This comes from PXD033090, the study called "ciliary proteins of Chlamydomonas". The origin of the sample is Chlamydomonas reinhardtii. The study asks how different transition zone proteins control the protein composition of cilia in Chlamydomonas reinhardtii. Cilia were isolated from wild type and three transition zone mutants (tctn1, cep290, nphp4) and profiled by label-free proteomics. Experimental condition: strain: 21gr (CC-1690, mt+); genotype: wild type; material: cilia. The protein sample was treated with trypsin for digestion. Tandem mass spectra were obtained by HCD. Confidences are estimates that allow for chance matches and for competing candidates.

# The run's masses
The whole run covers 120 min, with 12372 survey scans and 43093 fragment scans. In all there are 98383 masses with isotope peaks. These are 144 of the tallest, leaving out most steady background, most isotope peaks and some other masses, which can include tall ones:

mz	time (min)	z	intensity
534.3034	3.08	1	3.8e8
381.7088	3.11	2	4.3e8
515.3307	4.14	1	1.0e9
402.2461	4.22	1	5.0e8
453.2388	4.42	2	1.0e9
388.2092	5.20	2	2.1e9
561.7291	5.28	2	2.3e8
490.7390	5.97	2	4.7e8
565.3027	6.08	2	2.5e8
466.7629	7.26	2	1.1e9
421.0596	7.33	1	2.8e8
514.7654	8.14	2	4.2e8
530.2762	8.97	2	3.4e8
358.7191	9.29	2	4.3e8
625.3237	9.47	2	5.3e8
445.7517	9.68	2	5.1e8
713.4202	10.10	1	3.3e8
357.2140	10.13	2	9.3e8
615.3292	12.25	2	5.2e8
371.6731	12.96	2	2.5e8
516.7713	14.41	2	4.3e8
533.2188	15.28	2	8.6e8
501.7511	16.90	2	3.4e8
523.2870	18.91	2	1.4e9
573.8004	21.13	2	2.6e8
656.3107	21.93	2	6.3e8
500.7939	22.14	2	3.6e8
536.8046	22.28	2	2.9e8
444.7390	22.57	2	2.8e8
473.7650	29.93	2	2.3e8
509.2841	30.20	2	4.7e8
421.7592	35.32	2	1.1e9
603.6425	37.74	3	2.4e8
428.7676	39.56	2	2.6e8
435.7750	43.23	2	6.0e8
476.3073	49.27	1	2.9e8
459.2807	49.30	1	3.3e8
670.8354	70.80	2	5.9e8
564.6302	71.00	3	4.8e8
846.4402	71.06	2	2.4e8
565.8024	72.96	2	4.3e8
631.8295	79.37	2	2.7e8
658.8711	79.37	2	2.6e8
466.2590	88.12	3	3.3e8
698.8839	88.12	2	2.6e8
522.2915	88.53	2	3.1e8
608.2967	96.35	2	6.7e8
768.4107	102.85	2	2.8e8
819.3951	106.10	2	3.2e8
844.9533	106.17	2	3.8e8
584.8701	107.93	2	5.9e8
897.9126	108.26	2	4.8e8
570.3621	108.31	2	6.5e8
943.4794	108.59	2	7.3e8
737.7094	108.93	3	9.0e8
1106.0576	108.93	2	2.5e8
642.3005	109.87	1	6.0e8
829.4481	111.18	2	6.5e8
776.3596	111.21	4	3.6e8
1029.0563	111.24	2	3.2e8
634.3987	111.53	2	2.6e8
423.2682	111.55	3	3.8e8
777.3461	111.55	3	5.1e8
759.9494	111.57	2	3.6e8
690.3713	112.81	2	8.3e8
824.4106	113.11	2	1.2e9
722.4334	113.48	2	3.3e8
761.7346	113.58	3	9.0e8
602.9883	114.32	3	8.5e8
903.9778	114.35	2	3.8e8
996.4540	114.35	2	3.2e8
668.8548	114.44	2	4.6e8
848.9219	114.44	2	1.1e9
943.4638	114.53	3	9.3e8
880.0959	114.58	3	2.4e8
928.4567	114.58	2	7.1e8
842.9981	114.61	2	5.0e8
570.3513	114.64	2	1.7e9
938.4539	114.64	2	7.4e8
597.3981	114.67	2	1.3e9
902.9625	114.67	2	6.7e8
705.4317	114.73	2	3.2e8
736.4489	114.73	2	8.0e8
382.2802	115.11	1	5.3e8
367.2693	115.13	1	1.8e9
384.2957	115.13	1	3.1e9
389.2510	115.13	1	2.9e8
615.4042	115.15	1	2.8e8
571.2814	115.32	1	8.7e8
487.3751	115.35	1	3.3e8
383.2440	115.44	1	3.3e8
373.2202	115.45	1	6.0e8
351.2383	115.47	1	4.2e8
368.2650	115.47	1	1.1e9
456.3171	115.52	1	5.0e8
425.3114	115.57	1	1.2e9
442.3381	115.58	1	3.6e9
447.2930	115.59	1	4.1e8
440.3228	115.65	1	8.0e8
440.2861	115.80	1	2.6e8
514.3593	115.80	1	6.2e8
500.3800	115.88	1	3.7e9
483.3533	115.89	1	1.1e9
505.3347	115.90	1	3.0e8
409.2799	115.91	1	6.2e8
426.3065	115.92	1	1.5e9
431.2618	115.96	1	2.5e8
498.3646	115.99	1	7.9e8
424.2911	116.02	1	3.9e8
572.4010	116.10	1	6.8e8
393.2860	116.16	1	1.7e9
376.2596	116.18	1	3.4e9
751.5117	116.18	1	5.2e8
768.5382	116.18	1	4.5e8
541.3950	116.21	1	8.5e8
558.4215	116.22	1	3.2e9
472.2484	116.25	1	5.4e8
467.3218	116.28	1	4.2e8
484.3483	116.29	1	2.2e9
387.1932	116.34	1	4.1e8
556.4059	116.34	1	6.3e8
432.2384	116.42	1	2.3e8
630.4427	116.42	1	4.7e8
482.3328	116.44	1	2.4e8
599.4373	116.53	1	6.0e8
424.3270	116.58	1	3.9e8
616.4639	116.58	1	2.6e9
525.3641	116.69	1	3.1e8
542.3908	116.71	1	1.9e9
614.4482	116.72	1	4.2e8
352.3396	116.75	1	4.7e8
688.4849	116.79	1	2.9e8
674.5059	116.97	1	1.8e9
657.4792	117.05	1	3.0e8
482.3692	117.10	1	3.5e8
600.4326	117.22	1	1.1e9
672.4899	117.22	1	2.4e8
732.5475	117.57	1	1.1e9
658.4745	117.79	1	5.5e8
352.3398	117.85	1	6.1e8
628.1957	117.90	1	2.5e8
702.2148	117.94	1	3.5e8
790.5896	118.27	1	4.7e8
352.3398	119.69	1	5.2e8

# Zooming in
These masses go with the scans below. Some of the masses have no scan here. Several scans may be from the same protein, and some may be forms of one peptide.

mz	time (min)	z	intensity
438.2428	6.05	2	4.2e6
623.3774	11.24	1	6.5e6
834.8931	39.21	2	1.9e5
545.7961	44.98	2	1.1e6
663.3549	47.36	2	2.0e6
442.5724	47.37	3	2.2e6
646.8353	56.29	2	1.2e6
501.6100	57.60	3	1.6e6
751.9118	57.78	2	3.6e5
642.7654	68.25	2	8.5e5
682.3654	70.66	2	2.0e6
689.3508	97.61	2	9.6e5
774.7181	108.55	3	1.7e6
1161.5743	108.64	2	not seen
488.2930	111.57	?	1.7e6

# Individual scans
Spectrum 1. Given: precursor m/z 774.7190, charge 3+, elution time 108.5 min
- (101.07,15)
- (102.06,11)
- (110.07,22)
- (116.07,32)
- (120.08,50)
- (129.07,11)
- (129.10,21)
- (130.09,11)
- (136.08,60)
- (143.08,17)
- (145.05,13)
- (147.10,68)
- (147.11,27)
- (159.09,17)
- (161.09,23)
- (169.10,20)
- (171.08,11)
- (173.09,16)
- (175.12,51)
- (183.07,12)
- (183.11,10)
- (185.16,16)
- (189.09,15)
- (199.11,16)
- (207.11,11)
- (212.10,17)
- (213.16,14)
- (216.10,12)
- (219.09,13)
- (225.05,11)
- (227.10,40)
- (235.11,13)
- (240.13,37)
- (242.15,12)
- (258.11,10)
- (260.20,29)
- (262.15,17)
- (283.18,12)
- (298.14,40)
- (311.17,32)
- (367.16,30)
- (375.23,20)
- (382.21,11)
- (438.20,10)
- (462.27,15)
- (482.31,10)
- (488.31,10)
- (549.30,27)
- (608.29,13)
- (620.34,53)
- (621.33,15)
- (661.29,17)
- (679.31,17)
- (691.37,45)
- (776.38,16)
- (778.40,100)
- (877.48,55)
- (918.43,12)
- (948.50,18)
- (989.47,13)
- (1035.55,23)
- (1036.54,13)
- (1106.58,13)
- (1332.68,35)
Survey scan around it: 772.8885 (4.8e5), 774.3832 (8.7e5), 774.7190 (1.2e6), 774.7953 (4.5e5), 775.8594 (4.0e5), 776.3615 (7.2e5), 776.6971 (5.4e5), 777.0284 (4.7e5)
Fragment matches: 175.12 y1 +R; 462.27 y4 +SSL; 549.30 y5 +S; 620.34 y6 +A; 691.37 y7 +A; 778.40 y8 +S; 877.48 y9 +V; 948.50 y10 +A; 1035.55 y11 +S; 1106.58 y12 +A; 1332.68 y14 +PE; 129.07 b2 +GA; 216.10 b3 +S; 679.31 b8; 918.43 b11 +PAA; 989.47 b12 +A; 661.29 b8-H2O; 101.07 a2; 143.08 internal-AA; 169.10 internal-AP; 199.11 internal-PE-CO; 207.11 internal-SF-CO; 227.10 internal-PE; 235.11 internal-SF; 240.13 internal-AAP; 298.14 internal-APE; 311.17 internal-AAPA; 102.06 imm. E; 120.08 imm. F
Peptide call: GASFSSAAPAAAPEASAVSAASSSLR picked at isotope +1
Confidence in the match: 99%
Protein: Uncharacterized protein (CHLRE_06g308650v5, A0A2K3DRI4)

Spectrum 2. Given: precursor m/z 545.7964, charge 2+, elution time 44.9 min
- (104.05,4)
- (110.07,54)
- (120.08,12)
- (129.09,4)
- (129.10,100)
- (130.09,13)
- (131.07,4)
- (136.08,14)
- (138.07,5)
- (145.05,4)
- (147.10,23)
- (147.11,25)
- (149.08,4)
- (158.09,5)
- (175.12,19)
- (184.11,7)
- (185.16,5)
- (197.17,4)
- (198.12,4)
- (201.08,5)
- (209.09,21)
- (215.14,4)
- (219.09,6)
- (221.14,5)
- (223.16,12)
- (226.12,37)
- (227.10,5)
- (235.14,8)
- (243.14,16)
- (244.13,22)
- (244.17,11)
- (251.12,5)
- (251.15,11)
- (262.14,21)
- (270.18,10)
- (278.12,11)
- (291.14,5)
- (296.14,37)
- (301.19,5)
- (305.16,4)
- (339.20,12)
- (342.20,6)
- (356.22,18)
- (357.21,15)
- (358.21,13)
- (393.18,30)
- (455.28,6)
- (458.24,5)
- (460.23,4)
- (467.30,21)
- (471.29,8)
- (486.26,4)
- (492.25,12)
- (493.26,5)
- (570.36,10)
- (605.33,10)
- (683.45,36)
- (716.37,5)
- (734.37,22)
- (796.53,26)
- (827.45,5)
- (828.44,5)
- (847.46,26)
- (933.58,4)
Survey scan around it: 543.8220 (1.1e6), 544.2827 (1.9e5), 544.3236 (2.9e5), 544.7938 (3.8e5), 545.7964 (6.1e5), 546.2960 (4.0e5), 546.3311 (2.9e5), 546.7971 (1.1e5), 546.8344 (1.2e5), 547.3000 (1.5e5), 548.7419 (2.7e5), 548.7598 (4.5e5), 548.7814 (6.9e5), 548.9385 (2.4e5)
Fragment matches: 147.11 y1 +K; 262.14 y2 +D; 393.18 y3 +M; 492.25 y4 +V; 605.33 y5 +L; 734.37 y6 +E; 847.46 y7 +L; 244.13 b2 +DK; 357.21 b3 +L; 486.26 b4 +E; 129.10 y1-H2O; 130.09 y1-NH3; 716.37 y6-H2O; 226.12 b2-H2O; 227.10 b2-NH3; 339.20 b3-H2O; 342.20 internal-ELV; 356.22 internal-LEL; 455.28 internal-LELV; 104.05 imm. M
Peptide call: DKLELVMDK
Confidence in the match: 99%
Protein: CBS domain-containing protein (CHLRE_12g528000v5, A8J5B8)

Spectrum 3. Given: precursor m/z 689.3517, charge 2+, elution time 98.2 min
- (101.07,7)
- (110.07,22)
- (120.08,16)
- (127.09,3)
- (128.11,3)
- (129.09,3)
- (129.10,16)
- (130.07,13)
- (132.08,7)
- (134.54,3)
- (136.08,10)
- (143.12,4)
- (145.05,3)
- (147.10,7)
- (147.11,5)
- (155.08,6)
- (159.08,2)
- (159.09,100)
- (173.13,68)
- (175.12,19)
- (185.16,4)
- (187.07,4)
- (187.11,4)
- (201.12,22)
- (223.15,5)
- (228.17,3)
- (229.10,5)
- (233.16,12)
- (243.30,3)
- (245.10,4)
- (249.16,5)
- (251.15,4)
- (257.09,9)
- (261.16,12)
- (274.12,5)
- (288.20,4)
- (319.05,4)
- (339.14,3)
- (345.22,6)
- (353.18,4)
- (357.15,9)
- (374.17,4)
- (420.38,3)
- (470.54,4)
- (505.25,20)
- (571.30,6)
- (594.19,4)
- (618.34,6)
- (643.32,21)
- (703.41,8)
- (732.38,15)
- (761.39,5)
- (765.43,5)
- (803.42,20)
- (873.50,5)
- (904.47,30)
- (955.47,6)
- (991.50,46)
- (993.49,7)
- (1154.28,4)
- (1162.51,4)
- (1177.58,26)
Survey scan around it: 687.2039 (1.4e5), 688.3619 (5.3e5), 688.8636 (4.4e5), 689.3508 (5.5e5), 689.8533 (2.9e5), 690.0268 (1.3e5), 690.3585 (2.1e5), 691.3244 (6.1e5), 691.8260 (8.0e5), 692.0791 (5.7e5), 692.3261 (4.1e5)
Fragment matches: 175.12 y1 +R; 288.20 y2 +I; 345.22 y3 +G; 505.25 y4 +C[Carbamidomethyl]; 618.34 y5 +I; 732.38 y6 +N; 803.42 y7 +A; 904.47 y8 +T; 991.50 y9 +S; 1177.58 y10 +W; 201.12 b2 +TV; 173.13 a2; 274.12 internal-WS; 159.09 imm. W
Peptide call: TVWSTANIC[Carbamidomethyl]GIR
Confidence in the match: 99%
Protein: Uncharacterized protein (CHLRE_06g308650v5, A0A2K3DRI4)

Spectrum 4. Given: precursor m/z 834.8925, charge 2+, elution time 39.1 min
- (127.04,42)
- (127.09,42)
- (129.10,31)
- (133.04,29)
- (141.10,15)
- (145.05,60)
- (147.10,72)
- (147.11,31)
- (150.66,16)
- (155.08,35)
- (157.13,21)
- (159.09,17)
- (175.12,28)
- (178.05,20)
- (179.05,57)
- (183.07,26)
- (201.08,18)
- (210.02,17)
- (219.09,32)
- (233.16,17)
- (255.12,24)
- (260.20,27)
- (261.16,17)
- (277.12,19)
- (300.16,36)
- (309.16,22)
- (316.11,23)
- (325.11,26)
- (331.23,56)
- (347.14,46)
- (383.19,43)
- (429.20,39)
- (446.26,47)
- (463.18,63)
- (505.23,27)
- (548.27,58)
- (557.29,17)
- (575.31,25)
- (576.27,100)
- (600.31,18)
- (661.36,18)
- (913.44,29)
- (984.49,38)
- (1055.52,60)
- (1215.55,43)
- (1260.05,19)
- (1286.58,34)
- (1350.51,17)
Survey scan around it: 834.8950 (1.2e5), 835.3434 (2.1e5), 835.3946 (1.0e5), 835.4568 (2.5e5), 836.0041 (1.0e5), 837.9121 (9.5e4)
Fragment matches: 175.12 y1 +R; 913.44 y8; 984.49 y9 +A; 1055.52 y10 +A; 1215.55 y11 +C[Carbamidomethyl]; 1286.58 y12 +A; 155.08 b2 +GP; 383.19 b4 +LD; 127.09 a2; 300.16 internal-LDA; 133.04 imm. C(cam)
Peptide call: GPLDAC[Carbamidomethyl]AAQSASEHVR
Confidence in the match: 90%
Protein: Uncharacterized protein (CHLRE_06g308650v5, A0A2K3DRI4)

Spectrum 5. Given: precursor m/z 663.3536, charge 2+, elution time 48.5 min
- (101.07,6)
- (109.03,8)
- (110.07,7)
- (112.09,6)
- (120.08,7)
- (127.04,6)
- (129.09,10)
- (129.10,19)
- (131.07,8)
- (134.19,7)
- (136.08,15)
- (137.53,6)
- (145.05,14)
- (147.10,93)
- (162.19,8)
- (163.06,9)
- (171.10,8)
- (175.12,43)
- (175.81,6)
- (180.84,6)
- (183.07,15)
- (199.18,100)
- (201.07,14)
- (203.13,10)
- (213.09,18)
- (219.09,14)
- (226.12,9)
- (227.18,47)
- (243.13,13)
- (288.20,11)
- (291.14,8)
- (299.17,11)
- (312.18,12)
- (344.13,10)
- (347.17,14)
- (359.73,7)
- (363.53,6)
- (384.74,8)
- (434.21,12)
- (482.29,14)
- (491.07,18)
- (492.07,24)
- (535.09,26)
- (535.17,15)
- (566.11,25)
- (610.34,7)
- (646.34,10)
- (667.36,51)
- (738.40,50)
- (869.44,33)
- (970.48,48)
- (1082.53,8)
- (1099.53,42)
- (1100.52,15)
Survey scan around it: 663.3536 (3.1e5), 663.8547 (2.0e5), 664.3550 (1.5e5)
Fragment matches: 175.12 y1 +R; 312.18 y2 +H; 482.29 y4 +GL; 610.34 y5 +Q; 667.36 y6 +G; 738.40 y7 +A; 869.44 y8 +M; 970.48 y9 +T; 1099.53 y10 +E; 227.18 b2 +LL; 199.18 a2; 243.13 internal-LE; 299.17 internal-QGL; 101.07 imm. Q; 110.07 imm. H; 112.09 imm. R-NH3
Peptide call: LLETMAGQGLHR
Confidence in the match: 99%
Protein: CBS domain-containing protein (CHLRE_12g528000v5, A8J5B8)

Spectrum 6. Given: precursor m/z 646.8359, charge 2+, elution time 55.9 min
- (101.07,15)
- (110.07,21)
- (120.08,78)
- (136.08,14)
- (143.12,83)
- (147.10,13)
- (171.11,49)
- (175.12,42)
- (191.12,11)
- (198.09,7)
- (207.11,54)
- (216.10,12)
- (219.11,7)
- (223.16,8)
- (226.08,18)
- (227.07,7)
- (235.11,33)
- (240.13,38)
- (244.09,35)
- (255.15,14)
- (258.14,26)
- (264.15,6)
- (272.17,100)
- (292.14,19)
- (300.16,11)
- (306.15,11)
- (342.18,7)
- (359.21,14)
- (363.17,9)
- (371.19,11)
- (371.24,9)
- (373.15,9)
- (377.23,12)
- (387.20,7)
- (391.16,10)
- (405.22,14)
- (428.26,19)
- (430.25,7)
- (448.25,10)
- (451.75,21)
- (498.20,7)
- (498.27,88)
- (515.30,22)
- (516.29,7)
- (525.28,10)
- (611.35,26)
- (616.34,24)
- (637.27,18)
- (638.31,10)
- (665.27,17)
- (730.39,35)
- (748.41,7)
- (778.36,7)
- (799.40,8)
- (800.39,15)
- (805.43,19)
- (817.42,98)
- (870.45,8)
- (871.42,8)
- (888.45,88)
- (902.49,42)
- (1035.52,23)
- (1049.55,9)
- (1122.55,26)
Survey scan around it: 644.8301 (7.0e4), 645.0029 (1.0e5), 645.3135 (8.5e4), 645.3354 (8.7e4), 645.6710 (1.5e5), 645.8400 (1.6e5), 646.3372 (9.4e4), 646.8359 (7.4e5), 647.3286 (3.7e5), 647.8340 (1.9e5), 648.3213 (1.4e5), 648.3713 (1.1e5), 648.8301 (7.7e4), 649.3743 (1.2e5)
Fragment matches: 175.12 y1 +R; 371.24 y3 +PV; 428.26 y4 +G; 515.30 y5 +S; 616.34 y6 +T; 730.39 y7 +N; 817.42 y8 +S; 888.45 y9 +A; 1035.52 y10 +F; 1122.55 y11 +S; 171.11 b2 +GL; 258.14 b3 +S; 498.27 y5-NH3; 799.40 y8-H2O; 800.39 y8-NH3; 870.45 y9-H2O; 871.42 y9-NH3; 240.13 b3-H2O; 387.20 b4-H2O; 143.12 a2; 191.12 internal-FA-CO; 198.09 internal-NT-H2O; 207.11 internal-SF-CO; 216.10 internal-NT; 219.11 internal-FA; 235.11 internal-SF; 306.15 internal-SFA; 120.08 imm. F
Peptide call: GLSFASNTSGPVR
Confidence in the match: 98%
Protein: Uncharacterized protein (CHLRE_06g308650v5, A0A2K3DRI4)
Apparently also in the isolation window: QDFPGHIPEPR [z=2] - 244.09 b2; 272.17 y2; 391.16 b3; 611.35 y5; 748.41 y6; 805.43 y7; 902.49 y8; 1049.55 y9

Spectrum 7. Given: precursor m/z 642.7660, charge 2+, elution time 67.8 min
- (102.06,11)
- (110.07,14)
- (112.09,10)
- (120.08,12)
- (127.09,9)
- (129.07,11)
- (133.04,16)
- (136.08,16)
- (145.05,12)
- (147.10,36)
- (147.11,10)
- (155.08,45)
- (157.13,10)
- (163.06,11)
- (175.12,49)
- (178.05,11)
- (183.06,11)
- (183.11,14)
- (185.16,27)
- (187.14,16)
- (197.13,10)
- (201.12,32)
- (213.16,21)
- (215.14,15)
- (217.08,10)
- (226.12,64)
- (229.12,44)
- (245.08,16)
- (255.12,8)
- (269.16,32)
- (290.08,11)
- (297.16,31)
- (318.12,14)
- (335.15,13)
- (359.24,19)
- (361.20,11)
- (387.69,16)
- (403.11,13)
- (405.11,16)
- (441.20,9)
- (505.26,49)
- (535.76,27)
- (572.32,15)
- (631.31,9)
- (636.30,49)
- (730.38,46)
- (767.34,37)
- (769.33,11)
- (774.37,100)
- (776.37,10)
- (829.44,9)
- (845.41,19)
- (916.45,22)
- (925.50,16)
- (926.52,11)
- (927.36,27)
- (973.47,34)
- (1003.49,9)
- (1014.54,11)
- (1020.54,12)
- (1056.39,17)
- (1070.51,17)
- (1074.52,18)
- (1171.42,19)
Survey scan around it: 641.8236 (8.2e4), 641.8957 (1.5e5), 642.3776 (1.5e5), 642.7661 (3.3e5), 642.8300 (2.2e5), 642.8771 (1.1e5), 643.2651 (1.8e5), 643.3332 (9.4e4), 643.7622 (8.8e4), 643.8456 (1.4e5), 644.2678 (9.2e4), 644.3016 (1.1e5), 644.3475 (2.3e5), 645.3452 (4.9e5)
Fragment matches: 175.12 y1 +R; 335.15 y2 +C[Carbamidomethyl]; 505.26 y4 +GL; 636.30 y5 +M; 767.34 y6 +M; 927.36 y7 +C[Carbamidomethyl]; 1056.39 y8 +E; 1171.42 y9 +D; 229.12 b2 +LD; 318.12 y2-NH3; 201.12 a2; 405.11 internal-DEC[Carbamidomethyl]; 102.06 imm. E; 112.09 imm. R-NH3; 133.04 imm. C(cam)
Peptide call: LDEC[Carbamidomethyl]MMGLC[Carbamidomethyl]R
Confidence in the match: 99%
Protein: Uncharacterized protein (CHLRE_06g308650v5, A0A2K3DRI4)
Apparently also in the isolation window: LTPGAAPC[Carbamidomethyl]GVWR [z=2] - 215.14 b2; 361.20 y2; 774.37 y6; 845.41 y7; 916.45 y8; 973.47 y9; 1070.51 y10

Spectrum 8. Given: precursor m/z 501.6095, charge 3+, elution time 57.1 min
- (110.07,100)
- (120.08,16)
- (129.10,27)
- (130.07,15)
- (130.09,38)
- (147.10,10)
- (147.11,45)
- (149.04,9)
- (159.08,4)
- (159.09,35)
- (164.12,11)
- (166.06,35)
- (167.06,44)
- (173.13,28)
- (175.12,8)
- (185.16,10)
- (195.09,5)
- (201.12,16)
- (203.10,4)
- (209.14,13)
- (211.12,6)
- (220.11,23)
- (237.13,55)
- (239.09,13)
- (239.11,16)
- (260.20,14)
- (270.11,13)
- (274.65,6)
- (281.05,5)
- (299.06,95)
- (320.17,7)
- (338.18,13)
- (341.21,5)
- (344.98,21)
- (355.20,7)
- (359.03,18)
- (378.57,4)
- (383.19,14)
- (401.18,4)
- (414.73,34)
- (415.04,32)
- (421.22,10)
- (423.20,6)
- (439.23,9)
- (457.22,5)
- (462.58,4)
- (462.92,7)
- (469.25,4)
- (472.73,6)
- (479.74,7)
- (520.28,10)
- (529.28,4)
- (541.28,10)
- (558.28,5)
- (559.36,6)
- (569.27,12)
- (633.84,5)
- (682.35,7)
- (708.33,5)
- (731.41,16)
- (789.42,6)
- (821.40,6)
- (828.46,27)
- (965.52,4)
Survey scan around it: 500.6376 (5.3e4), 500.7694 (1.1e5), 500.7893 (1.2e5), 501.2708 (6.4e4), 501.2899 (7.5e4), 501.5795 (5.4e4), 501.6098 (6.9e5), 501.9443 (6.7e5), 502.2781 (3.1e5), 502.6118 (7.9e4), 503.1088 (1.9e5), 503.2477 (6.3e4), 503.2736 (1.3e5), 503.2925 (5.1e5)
Fragment matches: 147.11 y1 +K; 260.20 y2 +L; 559.36 y4 +LW; 731.41 y6 +GD; 828.46 y7 +P; 414.73 y7(2+); 965.52 y8 +H; 633.84 y11(2+) +TVT; 237.13 b2 +VH; 338.18 b3 +T; 472.73 b9(2+); 529.28 b10(2+) +L; 129.10 y1-H2O; 130.09 y1-NH3; 320.17 b3-H2O; 520.28 b5-H2O; 209.14 a2; 173.13 internal-TV-CO; 201.12 internal-TV; 211.12 internal-HT-CO; 239.11 internal-HT; 270.11 internal-PGD; 383.19 internal-PGDL; 439.23 internal-HTVT; 569.27 internal-PGDLW; 682.35 internal-PGDLWL; 110.07 imm. H; 159.09 imm. W
Peptide call: VHTVTHPGDLWLK
Confidence in the match: 99%
Protein: CBS domain-containing protein (CHLRE_12g528000v5, A8J5B8)

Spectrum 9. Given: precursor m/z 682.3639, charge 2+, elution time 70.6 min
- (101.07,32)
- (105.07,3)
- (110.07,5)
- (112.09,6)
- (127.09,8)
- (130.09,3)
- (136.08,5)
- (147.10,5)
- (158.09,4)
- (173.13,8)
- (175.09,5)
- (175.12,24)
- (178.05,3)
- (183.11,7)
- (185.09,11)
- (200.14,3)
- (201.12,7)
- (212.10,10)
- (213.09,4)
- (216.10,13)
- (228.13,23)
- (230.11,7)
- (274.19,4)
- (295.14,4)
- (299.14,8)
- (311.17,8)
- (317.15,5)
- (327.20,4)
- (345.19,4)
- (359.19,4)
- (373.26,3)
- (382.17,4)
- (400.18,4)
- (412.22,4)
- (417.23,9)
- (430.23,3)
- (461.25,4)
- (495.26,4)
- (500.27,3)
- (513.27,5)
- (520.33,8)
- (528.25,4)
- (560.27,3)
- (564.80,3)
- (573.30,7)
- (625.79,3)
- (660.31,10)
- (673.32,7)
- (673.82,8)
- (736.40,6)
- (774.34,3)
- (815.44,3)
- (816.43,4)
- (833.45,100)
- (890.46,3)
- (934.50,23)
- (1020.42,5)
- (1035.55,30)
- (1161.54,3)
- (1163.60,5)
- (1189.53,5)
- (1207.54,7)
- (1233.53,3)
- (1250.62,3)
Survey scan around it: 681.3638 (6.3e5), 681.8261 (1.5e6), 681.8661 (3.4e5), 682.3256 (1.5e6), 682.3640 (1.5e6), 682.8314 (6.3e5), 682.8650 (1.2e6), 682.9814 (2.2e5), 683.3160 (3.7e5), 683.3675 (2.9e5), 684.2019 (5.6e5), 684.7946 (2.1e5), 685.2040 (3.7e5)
Fragment matches: 175.12 y1 +R; 274.19 y2 +V; 373.26 y3 +V; 520.33 y4 +F; 736.40 y6 +SE; 833.45 y7 +P; 417.23 y7(2+); 934.50 y8 +T; 1035.55 y9 +T; 1163.60 y10 +Q; 1250.62 y11 +S; 201.12 b2 +LS; 430.23 b4 +QT; 158.09 y1-NH3; 815.44 y7-H2O; 816.43 y7-NH3; 573.30 y10-H2O(2+); 183.11 b2-H2O; 311.17 b3-H2O; 412.22 b4-H2O; 513.27 b5-H2O; 173.13 a2; 185.09 internal-PS; 212.10 internal-QT-H2O; 216.10 internal-SQ; 230.11 internal-QT; 299.14 internal-SQT-H2O; 317.15 internal-SQT; 560.27 internal-PSEFV; 101.07 imm. Q; 112.09 imm. R-NH3
Peptide call: LSQTTPSEFVVR
Confidence in the match: 99%
Protein: Uncharacterized protein (CHLRE_06g308650v5, A0A2K3DRI4)

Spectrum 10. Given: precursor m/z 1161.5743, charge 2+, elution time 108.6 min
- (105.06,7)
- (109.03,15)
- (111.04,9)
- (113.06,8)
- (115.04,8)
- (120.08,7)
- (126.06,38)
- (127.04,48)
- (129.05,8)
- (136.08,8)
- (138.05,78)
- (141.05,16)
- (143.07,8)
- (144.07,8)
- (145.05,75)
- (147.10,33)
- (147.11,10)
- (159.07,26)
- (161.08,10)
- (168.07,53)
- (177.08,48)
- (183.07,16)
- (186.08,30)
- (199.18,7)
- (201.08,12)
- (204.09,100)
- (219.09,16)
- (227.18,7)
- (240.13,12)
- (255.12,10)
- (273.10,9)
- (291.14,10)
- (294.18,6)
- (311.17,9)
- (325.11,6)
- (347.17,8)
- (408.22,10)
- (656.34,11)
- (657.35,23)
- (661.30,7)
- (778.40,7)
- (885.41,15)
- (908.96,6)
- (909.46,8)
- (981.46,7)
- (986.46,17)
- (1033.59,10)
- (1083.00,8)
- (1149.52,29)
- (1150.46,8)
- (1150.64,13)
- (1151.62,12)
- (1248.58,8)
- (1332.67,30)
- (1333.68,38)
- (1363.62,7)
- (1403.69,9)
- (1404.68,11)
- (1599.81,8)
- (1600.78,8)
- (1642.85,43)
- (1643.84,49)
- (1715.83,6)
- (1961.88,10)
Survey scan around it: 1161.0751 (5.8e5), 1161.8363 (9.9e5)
Fragment matches: 778.40 y8; 1332.67 y14; 1403.69 y15 +A; 1642.85 y18 +PAA; 661.30 b8-H2O; 120.08 imm. F; 1333.68 y14 13C; 1404.68 y15 13C
Peptide call: GASFSSAAPAAAPEASAVSAASSSLR picked at isotope +1
Confidence in the match: 60%
Protein: Uncharacterized protein (CHLRE_06g308650v5, A0A2K3DRI4), if the peptide is right

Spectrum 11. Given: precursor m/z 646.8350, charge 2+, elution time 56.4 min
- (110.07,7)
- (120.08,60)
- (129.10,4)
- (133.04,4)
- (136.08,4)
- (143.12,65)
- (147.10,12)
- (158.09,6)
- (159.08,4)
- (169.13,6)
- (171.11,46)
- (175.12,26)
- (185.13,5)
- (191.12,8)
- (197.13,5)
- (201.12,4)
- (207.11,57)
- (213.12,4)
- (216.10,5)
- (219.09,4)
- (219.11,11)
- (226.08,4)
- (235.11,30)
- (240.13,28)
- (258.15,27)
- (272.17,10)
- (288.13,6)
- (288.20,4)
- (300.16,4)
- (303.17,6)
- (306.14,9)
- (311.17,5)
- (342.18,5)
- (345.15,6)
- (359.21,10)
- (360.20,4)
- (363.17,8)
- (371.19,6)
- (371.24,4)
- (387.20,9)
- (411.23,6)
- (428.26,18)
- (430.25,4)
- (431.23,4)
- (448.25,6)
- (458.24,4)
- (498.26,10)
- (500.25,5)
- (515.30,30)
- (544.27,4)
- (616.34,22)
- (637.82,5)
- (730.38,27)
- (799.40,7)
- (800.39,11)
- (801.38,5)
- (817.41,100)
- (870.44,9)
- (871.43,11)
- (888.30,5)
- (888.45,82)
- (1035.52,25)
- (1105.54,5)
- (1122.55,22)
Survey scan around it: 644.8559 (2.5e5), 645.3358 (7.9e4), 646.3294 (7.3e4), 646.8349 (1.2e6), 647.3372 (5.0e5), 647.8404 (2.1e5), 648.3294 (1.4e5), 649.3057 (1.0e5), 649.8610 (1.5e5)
The same precursor as scan 6. The peaks in common include scan 6's y4, y5, y6, y7, y8, y9, y10 and y11.
Fragment matches: 175.12 y1 +R; 371.24 y3 +PV; 428.26 y4 +G; 515.30 y5 +S; 616.34 y6 +T; 730.38 y7 +N; 817.41 y8 +S; 888.45 y9 +A; 1035.52 y10 +F; 1122.55 y11 +S; 171.11 b2 +GL; 258.15 b3 +S; 158.09 y1-NH3; 411.23 y4-NH3; 498.26 y5-NH3; 300.16 y6-NH3(2+); 799.40 y8-H2O; 800.39 y8-NH3; 870.44 y9-H2O; 871.43 y9-NH3; 1105.54 y11-NH3; 240.13 b3-H2O; 387.20 b4-H2O; 458.24 b5-H2O; 143.12 a2; 159.08 internal-AS; 169.13 internal-PV-CO; 191.12 internal-FA-CO; 197.13 internal-PV; 201.12 internal-LS; 207.11 internal-SF-CO; 216.10 internal-NT; 219.11 internal-FA; 235.11 internal-SF; 288.13 internal-SFA-H2O; 306.14 internal-SFA; 120.08 imm. F
Peptide call: GLSFASNTSGPVR
Confidence in the match: 99%
Protein: Uncharacterized protein (CHLRE_06g308650v5, A0A2K3DRI4)

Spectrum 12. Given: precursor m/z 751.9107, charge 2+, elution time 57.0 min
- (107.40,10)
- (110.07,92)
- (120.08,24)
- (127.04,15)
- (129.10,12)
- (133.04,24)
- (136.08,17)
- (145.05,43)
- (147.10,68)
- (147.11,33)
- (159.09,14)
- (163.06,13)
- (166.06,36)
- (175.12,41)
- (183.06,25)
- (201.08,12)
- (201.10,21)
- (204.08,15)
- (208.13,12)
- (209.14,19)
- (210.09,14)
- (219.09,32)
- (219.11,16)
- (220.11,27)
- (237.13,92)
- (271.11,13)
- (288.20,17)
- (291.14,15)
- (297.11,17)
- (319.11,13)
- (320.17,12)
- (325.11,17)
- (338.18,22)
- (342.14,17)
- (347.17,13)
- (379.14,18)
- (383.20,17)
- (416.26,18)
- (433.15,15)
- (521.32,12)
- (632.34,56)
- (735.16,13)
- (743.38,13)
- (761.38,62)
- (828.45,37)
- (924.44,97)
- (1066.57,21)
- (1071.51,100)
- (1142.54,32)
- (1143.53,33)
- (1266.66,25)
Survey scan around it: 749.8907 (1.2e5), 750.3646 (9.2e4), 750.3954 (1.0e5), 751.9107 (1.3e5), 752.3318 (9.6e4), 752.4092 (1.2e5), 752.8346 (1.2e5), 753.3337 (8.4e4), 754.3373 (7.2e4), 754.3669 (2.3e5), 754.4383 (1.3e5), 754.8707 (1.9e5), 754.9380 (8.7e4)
Same neutral mass as scan 8, at another charge and at about the same time. Shared peaks include that scan's b2, b3 and y1.
Fragment matches: 147.11 y1 +K; 1066.57 y9; 237.13 b2 +VH; 338.18 b3 +T; 129.10 y1-H2O; 320.17 b3-H2O; 209.14 a2; 383.20 internal-PGDL; 110.07 imm. H; 159.09 imm. W
Peptide call: VHTVTHPGDLWLK
Confidence in the match: 90%
Protein: CBS domain-containing protein (CHLRE_12g528000v5, A8J5B8)
Apparently also in the isolation window: GGSC[Carbamidomethyl]AFYESEQLR [z=2] - 175.12 y1; 288.20 y2; 416.26 y3; 433.15 b5; 632.34 y5; 761.38 y6; 924.44 y7; 1071.51 y8

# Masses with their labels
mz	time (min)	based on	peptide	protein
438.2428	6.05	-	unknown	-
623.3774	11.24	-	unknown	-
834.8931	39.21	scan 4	GPLDAC[Carbamidomethyl]AAQSASEHVR	Uncharacterized protein (A0A2K3DRI4)
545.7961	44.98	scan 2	DKLELVMDK	CBS domain-containing protein (A8J5B8)
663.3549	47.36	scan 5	LLETMAGQGLHR	CBS domain-containing protein (A8J5B8)
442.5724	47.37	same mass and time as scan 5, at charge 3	LLETMAGQGLHR	CBS domain-containing protein (A8J5B8)
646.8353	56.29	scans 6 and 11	GLSFASNTSGPVR	Uncharacterized protein (A0A2K3DRI4)
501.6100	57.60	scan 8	VHTVTHPGDLWLK	CBS domain-containing protein (A8J5B8)
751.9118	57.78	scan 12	VHTVTHPGDLWLK	CBS domain-containing protein (A8J5B8)
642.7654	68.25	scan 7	LDEC[Carbamidomethyl]MMGLC[Carbamidomethyl]R	Uncharacterized protein (A0A2K3DRI4)
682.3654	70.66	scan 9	LSQTTPSEFVVR	Uncharacterized protein (A0A2K3DRI4)
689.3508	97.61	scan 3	TVWSTANIC[Carbamidomethyl]GIR	Uncharacterized protein (A0A2K3DRI4)
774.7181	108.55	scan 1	GASFSSAAPAAAPEASAVSAASSSLR picked at isotope +1	Uncharacterized protein (A0A2K3DRI4)
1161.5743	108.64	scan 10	GASFSSAAPAAAPEASAVSAASSSLR picked at isotope +1 (uncertain)	Uncharacterized protein (A0A2K3DRI4), if the peptide is right
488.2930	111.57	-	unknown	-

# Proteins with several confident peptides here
- Scans 1, 3, 4, 6, 7, 9 and 11: 6 peptides of Uncharacterized protein (CHLRE_06g308650v5, A0A2K3DRI4). These scans cover residues 336-361, 445-457, 564-591, 687-698 and 759-768 of its 940 residues. Scan 10 may belong here too.
- Scans 2, 5, 8 and 12: 3 peptides of CBS domain-containing protein (CHLRE_12g528000v5, A8J5B8). These scans cover residues 113-125, 205-213 and 334-345 of its 409 residues.